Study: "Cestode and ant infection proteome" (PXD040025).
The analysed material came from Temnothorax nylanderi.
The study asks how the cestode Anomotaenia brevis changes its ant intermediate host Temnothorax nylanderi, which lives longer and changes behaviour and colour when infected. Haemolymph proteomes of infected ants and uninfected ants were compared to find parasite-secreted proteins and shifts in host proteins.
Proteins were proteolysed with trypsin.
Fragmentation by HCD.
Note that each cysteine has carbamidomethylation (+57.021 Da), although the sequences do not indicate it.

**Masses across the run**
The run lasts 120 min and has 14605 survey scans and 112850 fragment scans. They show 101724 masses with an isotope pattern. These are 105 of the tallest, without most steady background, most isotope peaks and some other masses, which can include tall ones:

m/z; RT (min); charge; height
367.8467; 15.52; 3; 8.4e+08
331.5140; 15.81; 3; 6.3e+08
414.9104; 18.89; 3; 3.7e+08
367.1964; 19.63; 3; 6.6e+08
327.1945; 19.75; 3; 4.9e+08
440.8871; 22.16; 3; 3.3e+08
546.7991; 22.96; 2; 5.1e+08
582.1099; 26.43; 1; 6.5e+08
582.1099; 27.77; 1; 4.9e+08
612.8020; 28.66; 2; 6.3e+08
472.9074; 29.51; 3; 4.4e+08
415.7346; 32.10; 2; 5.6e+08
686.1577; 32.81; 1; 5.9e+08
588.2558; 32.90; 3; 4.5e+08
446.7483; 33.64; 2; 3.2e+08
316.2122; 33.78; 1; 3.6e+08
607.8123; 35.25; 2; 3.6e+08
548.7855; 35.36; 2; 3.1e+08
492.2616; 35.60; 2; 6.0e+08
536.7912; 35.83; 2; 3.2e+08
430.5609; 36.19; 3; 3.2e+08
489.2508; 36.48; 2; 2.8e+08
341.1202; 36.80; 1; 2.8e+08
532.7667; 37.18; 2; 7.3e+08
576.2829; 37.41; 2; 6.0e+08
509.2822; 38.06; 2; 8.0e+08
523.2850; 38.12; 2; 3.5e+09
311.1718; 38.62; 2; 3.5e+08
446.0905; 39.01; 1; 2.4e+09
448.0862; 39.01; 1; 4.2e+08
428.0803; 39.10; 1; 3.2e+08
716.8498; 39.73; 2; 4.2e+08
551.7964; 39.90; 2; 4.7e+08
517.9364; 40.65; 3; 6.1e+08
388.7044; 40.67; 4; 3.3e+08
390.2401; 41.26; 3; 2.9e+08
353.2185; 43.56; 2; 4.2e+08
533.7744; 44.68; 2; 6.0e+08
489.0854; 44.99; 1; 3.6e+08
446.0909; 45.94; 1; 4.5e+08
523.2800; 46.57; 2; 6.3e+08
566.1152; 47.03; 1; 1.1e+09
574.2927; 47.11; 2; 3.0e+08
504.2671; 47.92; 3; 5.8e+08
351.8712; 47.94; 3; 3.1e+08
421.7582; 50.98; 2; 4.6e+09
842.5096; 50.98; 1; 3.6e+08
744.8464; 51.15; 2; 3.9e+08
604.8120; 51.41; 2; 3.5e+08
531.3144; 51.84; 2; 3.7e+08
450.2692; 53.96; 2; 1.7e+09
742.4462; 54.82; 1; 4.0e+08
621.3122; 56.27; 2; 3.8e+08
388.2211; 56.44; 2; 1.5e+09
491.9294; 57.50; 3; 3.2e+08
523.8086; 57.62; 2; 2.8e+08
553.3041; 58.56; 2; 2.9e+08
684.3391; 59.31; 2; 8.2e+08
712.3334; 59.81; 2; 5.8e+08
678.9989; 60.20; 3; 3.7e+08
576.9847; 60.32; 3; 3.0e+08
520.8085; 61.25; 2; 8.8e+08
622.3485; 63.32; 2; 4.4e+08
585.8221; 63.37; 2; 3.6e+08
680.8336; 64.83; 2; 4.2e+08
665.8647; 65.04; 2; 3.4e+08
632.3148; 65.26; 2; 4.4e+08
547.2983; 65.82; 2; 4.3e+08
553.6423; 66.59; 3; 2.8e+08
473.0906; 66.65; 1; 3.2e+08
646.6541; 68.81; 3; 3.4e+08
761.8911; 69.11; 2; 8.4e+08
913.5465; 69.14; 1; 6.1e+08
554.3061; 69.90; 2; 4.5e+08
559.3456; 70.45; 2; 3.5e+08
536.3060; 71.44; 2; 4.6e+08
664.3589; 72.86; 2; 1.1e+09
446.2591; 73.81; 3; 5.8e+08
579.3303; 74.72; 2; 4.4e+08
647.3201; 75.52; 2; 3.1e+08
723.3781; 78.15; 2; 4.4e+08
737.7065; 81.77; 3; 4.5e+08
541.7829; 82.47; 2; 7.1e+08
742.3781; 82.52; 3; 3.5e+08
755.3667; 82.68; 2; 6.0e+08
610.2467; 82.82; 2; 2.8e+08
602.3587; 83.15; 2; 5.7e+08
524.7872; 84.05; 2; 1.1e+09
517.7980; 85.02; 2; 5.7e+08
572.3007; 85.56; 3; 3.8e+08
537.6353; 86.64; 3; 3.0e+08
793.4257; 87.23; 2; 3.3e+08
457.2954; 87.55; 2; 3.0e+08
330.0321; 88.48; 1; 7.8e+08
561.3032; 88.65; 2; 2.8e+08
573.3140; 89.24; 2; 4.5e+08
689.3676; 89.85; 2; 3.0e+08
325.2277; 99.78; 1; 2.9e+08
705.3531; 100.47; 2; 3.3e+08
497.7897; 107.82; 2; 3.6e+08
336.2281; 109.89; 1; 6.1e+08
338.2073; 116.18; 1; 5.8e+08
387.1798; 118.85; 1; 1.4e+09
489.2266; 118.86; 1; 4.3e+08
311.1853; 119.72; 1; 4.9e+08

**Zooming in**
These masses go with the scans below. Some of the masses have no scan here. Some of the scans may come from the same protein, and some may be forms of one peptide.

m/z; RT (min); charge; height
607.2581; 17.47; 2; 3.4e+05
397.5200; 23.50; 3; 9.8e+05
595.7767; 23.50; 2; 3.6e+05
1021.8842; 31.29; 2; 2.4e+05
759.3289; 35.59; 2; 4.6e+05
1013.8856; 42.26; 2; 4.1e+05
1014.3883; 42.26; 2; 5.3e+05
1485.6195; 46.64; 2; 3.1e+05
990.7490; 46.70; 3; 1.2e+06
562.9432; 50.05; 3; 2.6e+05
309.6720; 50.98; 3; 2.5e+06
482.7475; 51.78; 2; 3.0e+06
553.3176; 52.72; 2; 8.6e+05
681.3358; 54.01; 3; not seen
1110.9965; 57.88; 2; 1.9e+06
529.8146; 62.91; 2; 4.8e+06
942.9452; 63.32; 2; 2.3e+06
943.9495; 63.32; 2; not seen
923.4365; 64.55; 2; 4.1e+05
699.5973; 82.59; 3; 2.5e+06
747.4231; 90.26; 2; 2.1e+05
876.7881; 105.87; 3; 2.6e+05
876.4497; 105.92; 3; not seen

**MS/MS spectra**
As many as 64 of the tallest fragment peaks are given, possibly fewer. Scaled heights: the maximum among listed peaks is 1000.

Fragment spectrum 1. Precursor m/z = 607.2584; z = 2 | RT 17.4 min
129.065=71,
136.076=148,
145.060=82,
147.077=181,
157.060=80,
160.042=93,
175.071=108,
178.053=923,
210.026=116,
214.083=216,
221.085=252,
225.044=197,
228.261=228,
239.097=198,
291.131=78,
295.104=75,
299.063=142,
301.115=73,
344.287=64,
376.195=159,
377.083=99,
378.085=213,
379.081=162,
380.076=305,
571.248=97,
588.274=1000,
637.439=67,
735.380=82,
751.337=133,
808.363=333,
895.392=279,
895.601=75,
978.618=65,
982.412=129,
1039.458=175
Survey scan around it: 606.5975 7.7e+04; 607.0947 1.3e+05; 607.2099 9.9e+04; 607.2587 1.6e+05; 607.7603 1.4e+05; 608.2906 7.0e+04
Peptide: SSGSSGYPDNSR
Confidence: 99%
Source protein: Uncharacterized protein (DBV15_07626, A0A4S2KG30, Temnothorax longispinosus)
Peaks accounted for: 588.274 is y5 | 808.363 is y7 | 895.392 is y8 | 214.083 is b3-H2O | 147.077 is a2 | 1039.458 is y10 | 376.195 is y3 | 136.076 is immonium Y | 751.337 is y6 | 982.412 is y9 | 175.071 is b2 | 571.248 is y5-NH3 | 145.060 is int SG | 157.060 is b2-H2O | 301.115 is b4-H2O

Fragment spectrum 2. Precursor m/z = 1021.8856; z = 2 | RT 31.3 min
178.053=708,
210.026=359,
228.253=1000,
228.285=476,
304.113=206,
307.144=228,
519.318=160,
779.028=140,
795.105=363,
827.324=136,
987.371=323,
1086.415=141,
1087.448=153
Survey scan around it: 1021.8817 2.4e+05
Peptide: TSDASCTSM[Oxidation]VCGGNEYCK
Confidence: 90%
Source protein: Uncharacterized protein (DBV15_07626, A0A4S2KG30, Temnothorax longispinosus)
Peaks accounted for: 987.371 is y8 | 307.144 is y2 | 304.113 is b3 | 1086.415 is y9 | 827.324 is y7

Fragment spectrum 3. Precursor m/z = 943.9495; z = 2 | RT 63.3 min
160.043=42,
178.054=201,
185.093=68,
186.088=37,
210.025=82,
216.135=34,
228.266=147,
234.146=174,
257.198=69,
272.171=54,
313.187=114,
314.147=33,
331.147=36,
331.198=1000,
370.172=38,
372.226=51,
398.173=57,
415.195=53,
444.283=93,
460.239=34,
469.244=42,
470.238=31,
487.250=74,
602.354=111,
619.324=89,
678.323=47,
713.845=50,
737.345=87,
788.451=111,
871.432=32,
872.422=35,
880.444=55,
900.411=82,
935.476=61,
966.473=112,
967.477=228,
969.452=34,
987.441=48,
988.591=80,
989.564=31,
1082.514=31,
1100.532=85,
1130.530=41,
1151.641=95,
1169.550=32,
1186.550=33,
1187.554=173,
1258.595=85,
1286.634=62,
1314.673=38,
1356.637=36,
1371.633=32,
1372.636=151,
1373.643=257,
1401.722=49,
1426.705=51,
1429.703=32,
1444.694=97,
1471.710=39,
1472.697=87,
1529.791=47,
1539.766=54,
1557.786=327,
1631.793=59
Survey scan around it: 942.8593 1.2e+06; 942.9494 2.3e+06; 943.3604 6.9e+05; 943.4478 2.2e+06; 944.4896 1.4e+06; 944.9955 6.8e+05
Peptide: TGANAVNAGYPSYPSYPR via the M+2 peak
Confidence: 35%
Close rivals: TGANAVN[Deamidated]AGYPSYPSYPR via the M+1 peak (30%)
Either deamidation, or the instrument picked a heavier isotope.
Source protein: Uncharacterized protein (DBV15_07626, A0A4S2KG30, Temnothorax longispinosus), if the peptide is right
Peaks accounted for, taking the likeliest candidate: 1373.643 is y12 2nd isotope | 967.477 is y8 isotope | 1187.554 is y10 isotope | 1372.636 is y12 isotope | 966.473 is y8 | 619.324 is y5 | 398.173 is b5-NH3 | 272.171 is y2 | 415.195 is b5 | 1186.550 is y10 | 1371.633 is y12

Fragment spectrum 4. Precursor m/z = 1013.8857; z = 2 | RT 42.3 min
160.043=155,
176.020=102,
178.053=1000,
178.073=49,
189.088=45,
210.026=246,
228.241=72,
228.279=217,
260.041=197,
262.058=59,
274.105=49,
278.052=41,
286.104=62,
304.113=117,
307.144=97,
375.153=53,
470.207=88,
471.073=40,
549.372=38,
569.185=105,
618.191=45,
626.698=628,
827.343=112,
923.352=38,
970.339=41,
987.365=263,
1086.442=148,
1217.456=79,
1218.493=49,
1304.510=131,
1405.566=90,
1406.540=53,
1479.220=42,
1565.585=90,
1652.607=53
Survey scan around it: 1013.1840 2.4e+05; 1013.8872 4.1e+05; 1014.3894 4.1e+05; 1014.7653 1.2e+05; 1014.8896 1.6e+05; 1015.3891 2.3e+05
Relative to scan 2, the neutral mass is about 16.00 Da lighter. The peaks in common include scan 2's b3, y2, y7 and y8.
Peptide: TSDASCTSMVCGGNEYCK
Confidence: 99%
Source protein: Uncharacterized protein (DBV15_07626, A0A4S2KG30, Temnothorax longispinosus)
Peaks accounted for: 987.365 is y8 | 1086.442 is y9 | 1304.510 is y11 | 304.113 is b3 | 827.343 is y7 | 307.144 is y2 | 1565.585 is y13 | 1405.566 is y12 | 470.207 is y3 | 286.104 is b3-H2O | 1652.607 is y14 | 375.153 is b4 | 274.105 is int SDA | 189.088 is b2 | 970.339 is y8-NH3

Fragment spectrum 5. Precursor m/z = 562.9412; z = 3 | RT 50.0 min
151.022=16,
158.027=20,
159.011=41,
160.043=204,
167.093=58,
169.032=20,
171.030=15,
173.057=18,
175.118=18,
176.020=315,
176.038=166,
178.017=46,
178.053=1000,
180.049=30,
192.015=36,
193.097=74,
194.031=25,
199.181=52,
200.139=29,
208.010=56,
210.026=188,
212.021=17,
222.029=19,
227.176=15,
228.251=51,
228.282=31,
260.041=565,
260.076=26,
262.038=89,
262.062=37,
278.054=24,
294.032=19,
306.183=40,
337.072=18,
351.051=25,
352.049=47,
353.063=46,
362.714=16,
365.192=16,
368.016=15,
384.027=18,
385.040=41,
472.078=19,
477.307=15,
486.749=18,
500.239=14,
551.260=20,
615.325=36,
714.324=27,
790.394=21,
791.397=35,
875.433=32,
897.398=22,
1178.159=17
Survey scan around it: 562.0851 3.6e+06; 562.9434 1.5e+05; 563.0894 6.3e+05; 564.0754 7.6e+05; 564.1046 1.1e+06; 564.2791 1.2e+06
Peptide: HQDLGYPPYPTQNR via the M+1 peak
Confidence: 55%
Source protein: Uncharacterized protein (DBV15_07626, A0A4S2KG30, Temnothorax longispinosus), if the peptide is right
Peaks accounted for: 615.325 is y5 | 875.433 is y7 | 714.324 is b6 | 551.260 is b5 | 175.118 is y1 | 486.749 is y8++

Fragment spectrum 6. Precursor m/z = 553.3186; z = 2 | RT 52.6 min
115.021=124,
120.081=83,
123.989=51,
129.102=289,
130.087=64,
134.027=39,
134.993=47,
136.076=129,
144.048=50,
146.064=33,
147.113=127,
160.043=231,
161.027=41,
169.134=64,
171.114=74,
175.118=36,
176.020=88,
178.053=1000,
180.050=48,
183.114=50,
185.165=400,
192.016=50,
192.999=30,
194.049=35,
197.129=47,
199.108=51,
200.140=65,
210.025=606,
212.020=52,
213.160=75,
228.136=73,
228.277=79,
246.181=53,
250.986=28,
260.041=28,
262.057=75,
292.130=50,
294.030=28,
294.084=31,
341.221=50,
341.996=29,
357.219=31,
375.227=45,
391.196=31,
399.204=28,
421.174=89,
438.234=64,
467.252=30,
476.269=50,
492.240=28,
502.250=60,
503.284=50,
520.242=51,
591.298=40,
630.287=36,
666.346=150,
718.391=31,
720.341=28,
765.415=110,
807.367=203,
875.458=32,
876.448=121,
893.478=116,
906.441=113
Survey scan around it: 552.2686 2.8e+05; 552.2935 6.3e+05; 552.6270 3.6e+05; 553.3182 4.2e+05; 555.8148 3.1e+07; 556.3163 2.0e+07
Peptide: LVQVYQEVK
Confidence: 99%
Source protein: ATP synthase subunit b (LOC112459063, A0A6J1QDD4, Temnothorax curvispinosus)
Peaks accounted for: 185.165 is a2 | 129.102 is y1-H2O | 666.346 is y5 | 136.076 is immonium Y | 147.113 is y1 | 876.448 is y7-NH3 | 893.478 is y7 | 765.415 is y6 | 421.174 is int YQE | 213.160 is b2 | 438.234 is y7-H2O++ | 130.087 is y1-NH3 | 246.181 is y2 | 520.242 is int VYQE | 503.284 is y4 | 341.221 is b3 | 375.227 is y3 | 875.458 is y7-H2O | 357.219 is y3-H2O | 391.196 is int QVY

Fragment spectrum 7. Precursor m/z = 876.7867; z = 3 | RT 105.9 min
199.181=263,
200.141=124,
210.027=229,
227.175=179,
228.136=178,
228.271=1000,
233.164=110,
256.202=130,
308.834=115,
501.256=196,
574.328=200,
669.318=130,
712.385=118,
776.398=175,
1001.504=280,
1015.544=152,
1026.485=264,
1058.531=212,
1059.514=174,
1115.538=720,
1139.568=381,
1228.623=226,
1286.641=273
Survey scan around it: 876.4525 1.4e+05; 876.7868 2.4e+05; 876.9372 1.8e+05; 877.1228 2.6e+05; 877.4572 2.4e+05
Peptide: TIFHVNPCGLFIIGGPQSDAGLTGR via the M+1 peak
Confidence: 90%
Source protein: S-adenosylmethionine synthase (LOC112461654, A0A6J1QQD9, Temnothorax curvispinosus)
Peaks accounted for: 1115.538 is y12 | 1139.568 is b10 | 1001.504 is y10 | 1286.641 is b11 | 1026.485 is b9 | 199.181 is int II-CO | 1228.623 is y13 | 1058.531 is y11 | 574.328 is y6 | 501.256 is y10++ | 227.175 is int II | 228.136 is int IGG | 776.398 is y8 | 712.385 is b6

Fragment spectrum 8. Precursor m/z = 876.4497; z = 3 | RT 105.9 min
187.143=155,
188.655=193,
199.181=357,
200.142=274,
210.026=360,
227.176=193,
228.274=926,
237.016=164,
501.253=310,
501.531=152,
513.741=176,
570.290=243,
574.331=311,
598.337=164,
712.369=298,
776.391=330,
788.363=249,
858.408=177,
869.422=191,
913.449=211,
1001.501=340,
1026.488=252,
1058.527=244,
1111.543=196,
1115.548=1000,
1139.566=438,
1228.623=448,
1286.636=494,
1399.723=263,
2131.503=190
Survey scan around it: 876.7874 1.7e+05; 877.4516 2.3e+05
Peptide: TIFHVNPCGLFIIGGPQSDAGLTGR
Confidence: 90%
Source protein: S-adenosylmethionine synthase (LOC112461654, A0A6J1QQD9, Temnothorax curvispinosus)
Peaks accounted for: 1115.548 is y12 | 1286.636 is b11 | 1228.623 is y13 | 1139.566 is b10 | 199.181 is int II-CO | 1001.501 is y10 | 776.391 is y8 | 574.331 is y6 | 501.253 is y10++ | 712.369 is b6 | 1399.723 is b12 | 1026.488 is b9 | 1058.527 is y11 | 570.290 is b10++ | 227.176 is int II | 513.741 is b9++ | 598.337 is b5 | 187.143 is a2

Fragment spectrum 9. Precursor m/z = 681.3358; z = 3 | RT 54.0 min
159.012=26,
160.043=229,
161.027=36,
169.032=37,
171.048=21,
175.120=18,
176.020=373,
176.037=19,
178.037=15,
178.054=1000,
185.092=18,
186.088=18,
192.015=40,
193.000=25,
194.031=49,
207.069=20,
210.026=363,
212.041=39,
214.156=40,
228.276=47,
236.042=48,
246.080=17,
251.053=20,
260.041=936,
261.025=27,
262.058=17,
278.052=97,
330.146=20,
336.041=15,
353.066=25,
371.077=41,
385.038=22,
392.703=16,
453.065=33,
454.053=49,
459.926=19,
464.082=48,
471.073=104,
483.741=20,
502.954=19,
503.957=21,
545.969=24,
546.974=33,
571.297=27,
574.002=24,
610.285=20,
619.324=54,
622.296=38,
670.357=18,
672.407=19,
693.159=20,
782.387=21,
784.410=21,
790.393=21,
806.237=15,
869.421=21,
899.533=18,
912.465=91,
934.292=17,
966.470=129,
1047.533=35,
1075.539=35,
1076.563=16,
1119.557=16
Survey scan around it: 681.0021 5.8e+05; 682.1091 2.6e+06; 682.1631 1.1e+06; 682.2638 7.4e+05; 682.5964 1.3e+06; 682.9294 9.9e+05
Peptide: RTGANAVNAGYPSYPSYPR via the M+1 peak
Confidence: 90%
Source protein: Uncharacterized protein (DBV15_07626, A0A4S2KG30, Temnothorax longispinosus)
Peaks accounted for: 966.470 is y8 | 912.465 is b10 | 619.324 is y5 | 1047.533 is a11 | 1075.539 is b11 | 571.297 is b6 | 782.387 is y6 | 784.410 is b8 | 869.421 is y7 | 483.741 is y8++ | 670.357 is b7 | 175.120 is y1 | 392.703 is b8++

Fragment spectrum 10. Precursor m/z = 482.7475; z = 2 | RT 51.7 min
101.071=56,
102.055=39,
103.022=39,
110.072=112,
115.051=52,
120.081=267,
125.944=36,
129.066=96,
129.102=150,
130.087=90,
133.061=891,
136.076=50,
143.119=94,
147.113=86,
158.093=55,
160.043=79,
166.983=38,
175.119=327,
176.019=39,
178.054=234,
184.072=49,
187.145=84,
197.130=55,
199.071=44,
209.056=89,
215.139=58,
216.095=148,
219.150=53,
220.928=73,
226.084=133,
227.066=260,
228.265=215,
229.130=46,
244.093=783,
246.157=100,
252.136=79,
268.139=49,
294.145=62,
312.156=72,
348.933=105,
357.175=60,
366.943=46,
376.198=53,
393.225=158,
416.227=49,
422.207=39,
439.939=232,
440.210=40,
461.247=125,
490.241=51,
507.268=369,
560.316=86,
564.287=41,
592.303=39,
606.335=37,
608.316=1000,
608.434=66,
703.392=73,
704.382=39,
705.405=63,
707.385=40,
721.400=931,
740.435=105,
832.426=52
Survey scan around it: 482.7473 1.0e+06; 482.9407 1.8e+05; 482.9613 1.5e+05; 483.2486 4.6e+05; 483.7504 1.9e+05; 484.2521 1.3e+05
Peptide: DQLTNFAR
Confidence: 99%
Source protein: Uncharacterized protein (DBV15_07626, A0A4S2KG30, Temnothorax longispinosus)
Peaks accounted for: 608.316 is y5 | 721.400 is y6 | 244.093 is b2 | 507.268 is y4 | 175.119 is y1 | 120.081 is immonium F | 227.066 is b2-NH3 | 393.225 is y3 | 216.095 is a2 | 226.084 is b2-H2O | 246.157 is y2 | 187.145 is int LT-CO | 703.392 is y6-H2O | 357.175 is b3 | 215.139 is int LT | 101.071 is immonium Q | 197.130 is int LT-H2O | 158.093 is y1-NH3 | 376.198 is y3-NH3 | 832.426 is y7-NH3 | 490.241 is y4-NH3 | 416.227 is y7-H2O++ | 229.130 is y2-NH3 | 440.210 is b4-H2O

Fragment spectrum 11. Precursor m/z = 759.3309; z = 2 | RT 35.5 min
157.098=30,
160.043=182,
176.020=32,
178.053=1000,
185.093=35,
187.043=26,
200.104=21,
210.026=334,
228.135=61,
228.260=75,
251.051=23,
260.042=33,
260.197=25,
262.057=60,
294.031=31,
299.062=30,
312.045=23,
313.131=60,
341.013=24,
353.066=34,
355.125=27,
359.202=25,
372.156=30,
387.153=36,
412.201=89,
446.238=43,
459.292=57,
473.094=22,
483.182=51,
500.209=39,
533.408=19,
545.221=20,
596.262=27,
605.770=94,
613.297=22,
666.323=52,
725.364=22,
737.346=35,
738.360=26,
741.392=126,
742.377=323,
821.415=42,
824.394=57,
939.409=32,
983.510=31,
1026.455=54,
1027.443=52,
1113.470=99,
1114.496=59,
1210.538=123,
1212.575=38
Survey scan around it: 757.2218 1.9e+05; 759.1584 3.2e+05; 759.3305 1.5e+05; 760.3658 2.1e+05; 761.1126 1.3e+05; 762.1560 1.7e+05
Peptide: SGYPSSDSAGYSPSR
Confidence: 99%
Source protein: Uncharacterized protein (DBV15_07626, A0A4S2KG30, Temnothorax longispinosus)
Peaks accounted for: 1210.538 is y12 | 1113.470 is y11 | 605.770 is y12++ | 824.394 is y8 | 1026.455 is y10 | 666.323 is y6 | 446.238 is y4 | 737.346 is y7 | 939.409 is y9 | 359.202 is y3

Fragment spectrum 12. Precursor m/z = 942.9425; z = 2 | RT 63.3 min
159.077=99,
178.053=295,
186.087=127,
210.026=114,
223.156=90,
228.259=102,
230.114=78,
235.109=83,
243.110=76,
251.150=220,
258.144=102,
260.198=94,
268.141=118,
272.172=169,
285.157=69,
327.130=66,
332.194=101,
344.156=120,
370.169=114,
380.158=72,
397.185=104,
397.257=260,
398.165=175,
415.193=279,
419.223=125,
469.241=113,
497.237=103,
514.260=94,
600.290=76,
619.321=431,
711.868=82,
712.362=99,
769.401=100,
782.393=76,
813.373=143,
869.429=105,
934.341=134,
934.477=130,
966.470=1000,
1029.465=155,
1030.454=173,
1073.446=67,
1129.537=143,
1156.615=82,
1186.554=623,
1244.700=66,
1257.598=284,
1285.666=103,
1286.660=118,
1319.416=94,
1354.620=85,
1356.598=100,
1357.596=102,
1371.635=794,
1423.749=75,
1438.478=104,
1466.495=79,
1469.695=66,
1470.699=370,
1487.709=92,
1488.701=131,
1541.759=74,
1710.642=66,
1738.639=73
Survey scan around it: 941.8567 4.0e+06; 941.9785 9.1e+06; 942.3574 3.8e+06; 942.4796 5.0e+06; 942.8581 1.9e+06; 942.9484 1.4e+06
Peptide: TGANAVNAGYPSYPSYPR
Confidence: 90%
Source protein: Uncharacterized protein (DBV15_07626, A0A4S2KG30, Temnothorax longispinosus)
Peaks accounted for: 966.470 is y8 | 1371.635 is y12 | 1186.554 is y10 | 619.321 is y5 | 1470.699 is y13 | 1257.598 is y11 | 415.193 is b5 | 398.165 is b5-NH3 | 272.172 is y2 | 1129.537 is y9 | 186.087 is int AN | 344.156 is b4 | 869.429 is y7 | 397.185 is b5-H2O | 497.237 is b6-NH3 | 159.077 is b2 | 514.260 is b6 | 1354.620 is y12-NH3 | 230.114 is b3 | 243.110 is int GAN | 782.393 is y6 | 1541.759 is y14 | 285.157 is int NAV | 327.130 is b4-NH3

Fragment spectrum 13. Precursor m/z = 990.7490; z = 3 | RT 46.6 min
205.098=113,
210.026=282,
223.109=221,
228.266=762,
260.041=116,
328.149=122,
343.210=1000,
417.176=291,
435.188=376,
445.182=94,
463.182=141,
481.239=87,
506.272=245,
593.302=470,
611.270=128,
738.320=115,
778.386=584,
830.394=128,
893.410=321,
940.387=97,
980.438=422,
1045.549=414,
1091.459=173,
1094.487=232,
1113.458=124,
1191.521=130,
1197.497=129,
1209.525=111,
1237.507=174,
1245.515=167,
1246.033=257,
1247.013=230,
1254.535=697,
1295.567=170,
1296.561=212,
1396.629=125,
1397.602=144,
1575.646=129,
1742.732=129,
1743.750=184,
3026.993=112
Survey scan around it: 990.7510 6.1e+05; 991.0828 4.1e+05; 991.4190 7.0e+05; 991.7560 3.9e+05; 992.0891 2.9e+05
Peptide: [Gln->pyro-Glu]-QTSYPTEAETHGSSDTSNNSDGQSYPAR
Confidence: 90%
Source protein: Uncharacterized protein (DBV15_07626, A0A4S2KG30, Temnothorax longispinosus)
Peaks accounted for: 343.210 is y3 | 1254.535 is y24++ | 778.386 is y7 | 593.302 is y5 | 980.438 is y9 | 435.188 is a4 | 893.410 is y8 | 417.176 is int TSNN | 1246.033 is y24-NH3++ | 506.272 is y4 | 1094.487 is y10 | 1296.561 is y12 isotope | 1743.750 is y17 isotope | 1091.459 is b10 | 1295.567 is y12 | 1245.515 is y24-H2O++ | 463.182 is b4 | 1191.521 is y11-NH3 | 1197.497 is y23-NH3++ | 1742.732 is y17 | 1396.629 is y13 | 328.149 is int PTE | 940.387 is y18++

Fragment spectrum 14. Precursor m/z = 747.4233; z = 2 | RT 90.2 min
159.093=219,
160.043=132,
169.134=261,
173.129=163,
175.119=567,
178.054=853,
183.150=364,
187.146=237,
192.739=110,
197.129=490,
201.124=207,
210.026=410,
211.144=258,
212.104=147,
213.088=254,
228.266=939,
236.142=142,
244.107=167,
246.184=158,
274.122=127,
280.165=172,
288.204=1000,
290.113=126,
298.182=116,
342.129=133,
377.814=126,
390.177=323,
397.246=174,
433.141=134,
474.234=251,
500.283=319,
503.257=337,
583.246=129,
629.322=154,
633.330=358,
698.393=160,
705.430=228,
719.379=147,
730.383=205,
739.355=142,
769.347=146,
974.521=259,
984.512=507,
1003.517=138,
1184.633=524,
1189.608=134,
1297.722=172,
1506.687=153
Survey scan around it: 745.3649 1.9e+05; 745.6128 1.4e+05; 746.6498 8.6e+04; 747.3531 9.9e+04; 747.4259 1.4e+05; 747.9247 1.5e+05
Peptide: VPISINQLEPDIR
Confidence: 99%
Source protein: Sidoreflexin (LOC112460260, A0A6J1QJ92, Temnothorax curvispinosus)
Peaks accounted for: 288.204 is y2 | 175.119 is y1 | 1184.633 is y10 | 984.512 is y8 | 197.129 is b2 | 500.283 is y4 | 169.134 is a2 | 397.246 is b4 | 1297.722 is y11 | 629.322 is y5 | 1189.608 is b11-NH3 | 342.129 is int EPD

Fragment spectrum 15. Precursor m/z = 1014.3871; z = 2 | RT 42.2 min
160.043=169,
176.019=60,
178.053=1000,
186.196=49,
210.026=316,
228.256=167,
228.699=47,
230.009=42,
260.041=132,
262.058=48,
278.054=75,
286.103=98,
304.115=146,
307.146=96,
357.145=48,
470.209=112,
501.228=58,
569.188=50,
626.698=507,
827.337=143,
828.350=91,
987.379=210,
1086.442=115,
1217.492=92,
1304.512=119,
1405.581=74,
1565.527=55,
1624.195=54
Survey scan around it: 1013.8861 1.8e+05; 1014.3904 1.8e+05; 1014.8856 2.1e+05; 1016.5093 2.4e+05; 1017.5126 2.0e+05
Peptide: TSDASCTSMVCGGNEYCK via the M+1 peak
Confidence: 99%
Source protein: Uncharacterized protein (DBV15_07626, A0A4S2KG30, Temnothorax longispinosus)
Peaks accounted for: 987.379 is y8 | 304.115 is b3 | 827.337 is y7 | 1304.512 is y11 | 1086.442 is y9 | 470.209 is y3 | 286.103 is b3-H2O | 307.146 is y2 | 1217.492 is y10 | 1405.581 is y12 | 357.145 is b4-H2O

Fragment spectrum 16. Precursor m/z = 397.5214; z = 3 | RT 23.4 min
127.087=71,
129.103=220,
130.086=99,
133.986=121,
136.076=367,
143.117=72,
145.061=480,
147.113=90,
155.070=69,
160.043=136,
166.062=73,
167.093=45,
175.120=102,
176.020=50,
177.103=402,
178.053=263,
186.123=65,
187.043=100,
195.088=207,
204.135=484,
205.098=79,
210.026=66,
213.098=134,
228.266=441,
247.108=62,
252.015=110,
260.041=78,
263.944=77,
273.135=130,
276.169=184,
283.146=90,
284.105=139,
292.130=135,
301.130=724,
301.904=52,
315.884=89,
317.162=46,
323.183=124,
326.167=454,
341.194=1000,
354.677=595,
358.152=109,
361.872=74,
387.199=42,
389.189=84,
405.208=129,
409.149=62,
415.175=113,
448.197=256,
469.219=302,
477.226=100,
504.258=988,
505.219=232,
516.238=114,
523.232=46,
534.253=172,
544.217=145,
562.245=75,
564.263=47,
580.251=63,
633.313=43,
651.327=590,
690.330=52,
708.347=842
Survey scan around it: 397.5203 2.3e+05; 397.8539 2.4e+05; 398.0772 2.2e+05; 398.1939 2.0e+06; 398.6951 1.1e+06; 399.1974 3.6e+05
Peptide: YHNELEETR
Confidence: 95%
Source protein: ATP synthase subunit b (LOC112459063, A0A6J1QDD4, Temnothorax curvispinosus)
Peaks accounted for: 301.130 is b2 | 136.076 is immonium Y | 276.169 is y2 | 534.253 is y4 | 544.217 is b4 | 273.135 is a2 | 405.208 is y3 | 516.238 is y4-H2O | 415.175 is b3 | 175.120 is y1 | 387.199 is y3-H2O

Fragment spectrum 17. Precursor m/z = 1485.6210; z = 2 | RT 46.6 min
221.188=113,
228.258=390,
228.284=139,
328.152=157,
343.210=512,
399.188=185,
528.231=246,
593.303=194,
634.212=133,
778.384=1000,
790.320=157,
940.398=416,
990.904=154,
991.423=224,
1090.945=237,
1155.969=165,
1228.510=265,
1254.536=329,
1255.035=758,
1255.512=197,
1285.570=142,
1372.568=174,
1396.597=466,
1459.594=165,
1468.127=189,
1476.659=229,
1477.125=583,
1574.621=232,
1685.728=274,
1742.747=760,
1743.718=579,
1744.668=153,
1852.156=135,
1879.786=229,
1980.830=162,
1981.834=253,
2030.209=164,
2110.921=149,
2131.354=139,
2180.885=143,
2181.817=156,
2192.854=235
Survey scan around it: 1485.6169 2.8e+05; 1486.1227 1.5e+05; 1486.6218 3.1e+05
Same neutral mass as scan 13, in a different charge state and at about the same time. The peaks in common include scan 13's y3, y5, y7, y17, y18++ and y24++.
Peptide: [Gln->pyro-Glu]-QTSYPTEAETHGSSDTSNNSDGQSYPAR
Confidence: 90%
Source protein: Uncharacterized protein (DBV15_07626, A0A4S2KG30, Temnothorax longispinosus)
Peaks accounted for: 778.384 is y7 | 1742.747 is y17 | 1255.035 is y24++ isotope | 1477.125 is precursor-NH3++ | 343.210 is y3 | 1396.597 is y13 | 940.398 is y18++ | 1254.536 is y24++ | 1685.728 is y16 | 1228.510 is b11 | 1981.834 is y19 isotope | 528.231 is int PTEAE | 1090.945 is y21++ | 2192.854 is b21 | 1574.621 is b15 | 1879.786 is y18 | 593.303 is y5 | 399.188 is int PTEA | 1372.568 is b13 | 1459.594 is b14 | 1980.830 is y19 | 328.152 is int PTE | 790.320 is b7 | 990.904 is y19++ | 1744.668 is b17-H2O | 2180.885 is y21

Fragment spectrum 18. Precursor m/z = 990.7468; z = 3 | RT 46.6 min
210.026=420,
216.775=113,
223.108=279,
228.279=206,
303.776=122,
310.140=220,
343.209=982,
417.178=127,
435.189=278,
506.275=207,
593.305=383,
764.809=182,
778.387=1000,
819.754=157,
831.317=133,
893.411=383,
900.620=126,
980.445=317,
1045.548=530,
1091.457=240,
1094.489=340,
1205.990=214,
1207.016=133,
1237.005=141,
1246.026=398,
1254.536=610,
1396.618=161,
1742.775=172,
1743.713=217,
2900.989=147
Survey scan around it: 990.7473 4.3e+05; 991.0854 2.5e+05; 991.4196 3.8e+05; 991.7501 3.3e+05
The same precursor as scan 13 and at about the same time. The peaks in common include that scan's y4, y5, y7, y8, y9, y10, y13 and y24++.
Peptide: [Gln->pyro-Glu]-QTSYPTEAETHGSSDTSNNSDGQSYPAR
Confidence: 90%
Source protein: Uncharacterized protein (DBV15_07626, A0A4S2KG30, Temnothorax longispinosus)
Peaks accounted for: 778.387 is y7 | 343.209 is y3 | 1254.536 is y24++ | 1246.026 is y24-NH3++ | 893.411 is y8 | 593.305 is y5 | 1094.489 is y10 | 980.445 is y9 | 1091.457 is b10 | 506.275 is y4 | 1396.618 is y13

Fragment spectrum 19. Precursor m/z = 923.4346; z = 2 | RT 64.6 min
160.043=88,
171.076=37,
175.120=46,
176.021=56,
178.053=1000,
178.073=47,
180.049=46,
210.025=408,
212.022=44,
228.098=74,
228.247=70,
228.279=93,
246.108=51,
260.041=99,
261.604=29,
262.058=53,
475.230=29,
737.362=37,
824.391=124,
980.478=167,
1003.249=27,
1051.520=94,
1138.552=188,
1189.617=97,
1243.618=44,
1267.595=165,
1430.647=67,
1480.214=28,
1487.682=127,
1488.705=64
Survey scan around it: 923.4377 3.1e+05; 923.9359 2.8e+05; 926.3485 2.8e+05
Peptide: STGLGYESAGVSYVNGER
Confidence: 99%
Source protein: Uncharacterized protein (DBV15_07626, A0A4S2KG30, Temnothorax longispinosus)
Peaks accounted for: 1138.552 is y11 | 980.478 is y9 | 1267.595 is y12 | 1487.682 is y14 | 824.391 is y7 | 1051.520 is y10 | 228.098 is b3-H2O | 1430.647 is y13 | 246.108 is b3 | 175.120 is y1 | 171.076 is b2-H2O | 737.362 is y6 | 475.230 is y4

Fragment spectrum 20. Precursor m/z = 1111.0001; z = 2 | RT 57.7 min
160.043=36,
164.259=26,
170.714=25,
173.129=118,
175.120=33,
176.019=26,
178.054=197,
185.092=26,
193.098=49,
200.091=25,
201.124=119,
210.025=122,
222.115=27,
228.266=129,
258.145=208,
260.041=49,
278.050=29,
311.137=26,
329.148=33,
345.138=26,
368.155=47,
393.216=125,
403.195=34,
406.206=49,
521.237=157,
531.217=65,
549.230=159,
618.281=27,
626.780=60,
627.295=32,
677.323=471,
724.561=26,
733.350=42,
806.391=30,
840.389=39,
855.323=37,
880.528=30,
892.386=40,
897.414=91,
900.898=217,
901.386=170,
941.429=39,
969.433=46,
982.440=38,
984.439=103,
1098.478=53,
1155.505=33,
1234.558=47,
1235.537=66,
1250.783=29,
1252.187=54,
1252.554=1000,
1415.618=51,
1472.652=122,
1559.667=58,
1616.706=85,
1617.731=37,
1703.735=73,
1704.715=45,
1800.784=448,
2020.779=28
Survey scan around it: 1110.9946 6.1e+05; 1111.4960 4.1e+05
Peptide: SLGYPSGSGYPGNSGYPSSGSSR
Confidence: 99%
Source protein: Uncharacterized protein (DBV15_07626, A0A4S2KG30, Temnothorax longispinosus)
Peaks accounted for: 1252.554 is y13 | 677.323 is y7 | 1800.784 is y19 | 900.898 is y19++ | 258.145 is b3 | 549.230 is int PSGSGY | 1472.652 is y15 | 201.124 is b2 | 173.129 is a2 | 984.439 is y10 | 897.414 is y9 | 1616.706 is y17 | 1703.735 is y18 | 1235.537 is y13-NH3 | 626.780 is y13++ | 1559.667 is y16 | 1098.478 is y11 | 1415.618 is y14 | 406.206 is y4 | 1234.558 is y13-H2O | 969.433 is b10 | 892.386 is y19-NH3++ | 840.389 is y8 | 982.440 is y20++ | 403.195 is b4-H2O | 1155.505 is y12 | 329.148 is int PSGS | 175.120 is y1 | 185.092 is int PS

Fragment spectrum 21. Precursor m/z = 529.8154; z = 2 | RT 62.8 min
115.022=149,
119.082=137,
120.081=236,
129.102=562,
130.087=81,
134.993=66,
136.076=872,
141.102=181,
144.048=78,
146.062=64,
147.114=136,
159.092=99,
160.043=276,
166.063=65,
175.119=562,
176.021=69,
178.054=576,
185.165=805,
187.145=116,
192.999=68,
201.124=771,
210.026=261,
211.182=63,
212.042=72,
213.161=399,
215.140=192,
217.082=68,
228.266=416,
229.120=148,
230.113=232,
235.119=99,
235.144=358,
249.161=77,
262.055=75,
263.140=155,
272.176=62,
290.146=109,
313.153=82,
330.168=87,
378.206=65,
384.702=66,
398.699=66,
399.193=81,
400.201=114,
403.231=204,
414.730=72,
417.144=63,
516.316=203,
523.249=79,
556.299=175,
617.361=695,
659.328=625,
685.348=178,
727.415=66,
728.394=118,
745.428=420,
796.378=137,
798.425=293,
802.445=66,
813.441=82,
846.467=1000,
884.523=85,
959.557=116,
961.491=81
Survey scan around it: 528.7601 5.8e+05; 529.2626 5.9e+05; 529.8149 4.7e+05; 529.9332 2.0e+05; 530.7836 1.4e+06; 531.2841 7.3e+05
Peptide: VLTQTILDR
Confidence: 99%
Source protein: Uncharacterized protein (DBV15_07626, A0A4S2KG30, Temnothorax longispinosus)
Peaks accounted for: 846.467 is y7 | 185.165 is a2 | 617.361 is y5 | 175.119 is y1 | 745.428 is y6 | 213.161 is b2 | 403.231 is y3 | 516.316 is y4 | 728.394 is y6-NH3 | 959.557 is y8 | 290.146 is y2 | 884.523 is b8 | 414.730 is y7-H2O++ | 727.415 is y6-H2O
Likely co-fragmented peptide: VYLEFPHR/2 at m/z 530.78, with 263.140 is b2 | 556.299 is y4 | 685.348 is y5 | 798.425 is y6 | 961.491 is y7

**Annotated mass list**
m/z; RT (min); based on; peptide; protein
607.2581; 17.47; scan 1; SSGSSGYPDNSR; Uncharacterized protein (A0A4S2KG30)
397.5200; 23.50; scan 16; YHNELEETR; ATP synthase subunit b (A0A6J1QDD4)
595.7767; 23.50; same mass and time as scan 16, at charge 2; YHNELEETR; ATP synthase subunit b (A0A6J1QDD4)
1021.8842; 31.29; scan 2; TSDASCTSM[Oxidation]VCGGNEYCK; Uncharacterized protein (A0A4S2KG30)
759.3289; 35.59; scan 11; SGYPSSDSAGYSPSR; Uncharacterized protein (A0A4S2KG30)
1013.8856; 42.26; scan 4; TSDASCTSMVCGGNEYCK; Uncharacterized protein (A0A4S2KG30)
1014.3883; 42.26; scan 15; TSDASCTSMVCGGNEYCK via the M+1 peak; Uncharacterized protein (A0A4S2KG30)
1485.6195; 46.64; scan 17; [Gln->pyro-Glu]-QTSYPTEAETHGSSDTSNNSDGQSYPAR; Uncharacterized protein (A0A4S2KG30)
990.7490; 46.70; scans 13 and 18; [Gln->pyro-Glu]-QTSYPTEAETHGSSDTSNNSDGQSYPAR; Uncharacterized protein (A0A4S2KG30)
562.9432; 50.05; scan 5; HQDLGYPPYPTQNR via the M+1 peak (uncertain); Uncharacterized protein (A0A4S2KG30), if the peptide is right
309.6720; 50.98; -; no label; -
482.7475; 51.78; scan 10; DQLTNFAR; Uncharacterized protein (A0A4S2KG30)
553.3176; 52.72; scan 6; LVQVYQEVK; ATP synthase subunit b (A0A6J1QDD4)
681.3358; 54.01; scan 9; RTGANAVNAGYPSYPSYPR via the M+1 peak; Uncharacterized protein (A0A4S2KG30)
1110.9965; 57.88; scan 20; SLGYPSGSGYPGNSGYPSSGSSR; Uncharacterized protein (A0A4S2KG30)
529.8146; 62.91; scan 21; VLTQTILDR; Uncharacterized protein (A0A4S2KG30)
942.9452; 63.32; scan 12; TGANAVNAGYPSYPSYPR; Uncharacterized protein (A0A4S2KG30)
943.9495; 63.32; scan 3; TGANAVNAGYPSYPSYPR via the M+2 peak (only a guess); Uncharacterized protein (A0A4S2KG30), if the peptide is right
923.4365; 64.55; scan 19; STGLGYESAGVSYVNGER; Uncharacterized protein (A0A4S2KG30)
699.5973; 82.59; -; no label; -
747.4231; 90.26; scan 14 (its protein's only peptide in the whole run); VPISINQLEPDIR; Sidoreflexin (A0A6J1QJ92) (rests on one peptide)
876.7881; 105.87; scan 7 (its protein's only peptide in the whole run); TIFHVNPCGLFIIGGPQSDAGLTGR via the M+1 peak; S-adenosylmethionine synthase (A0A6J1QQD9) (rests on one peptide)
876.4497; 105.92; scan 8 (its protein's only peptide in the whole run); TIFHVNPCGLFIIGGPQSDAGLTGR; S-adenosylmethionine synthase (A0A6J1QQD9) (rests on one peptide)

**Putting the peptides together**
- Scans 1, 2, 4, 9, 10, 11, 12, 13, 15, 17, 18, 19, 20 and 21: 10 peptides of Uncharacterized protein (DBV15_07626, A0A4S2KG30, Temnothorax longispinosus). These scans cover residues 77-94, 106-123, 361-411, 421-435, 592-603, 613-631, 695-702 and 708-716 of its 722 residues. Scans 3 and 5 may belong here too.
- Scans 6 and 16: 2 peptides of ATP synthase subunit b (LOC112459063, A0A6J1QDD4, Temnothorax curvispinosus). These scans cover residues 119-127 and 174-182 of its 238 residues.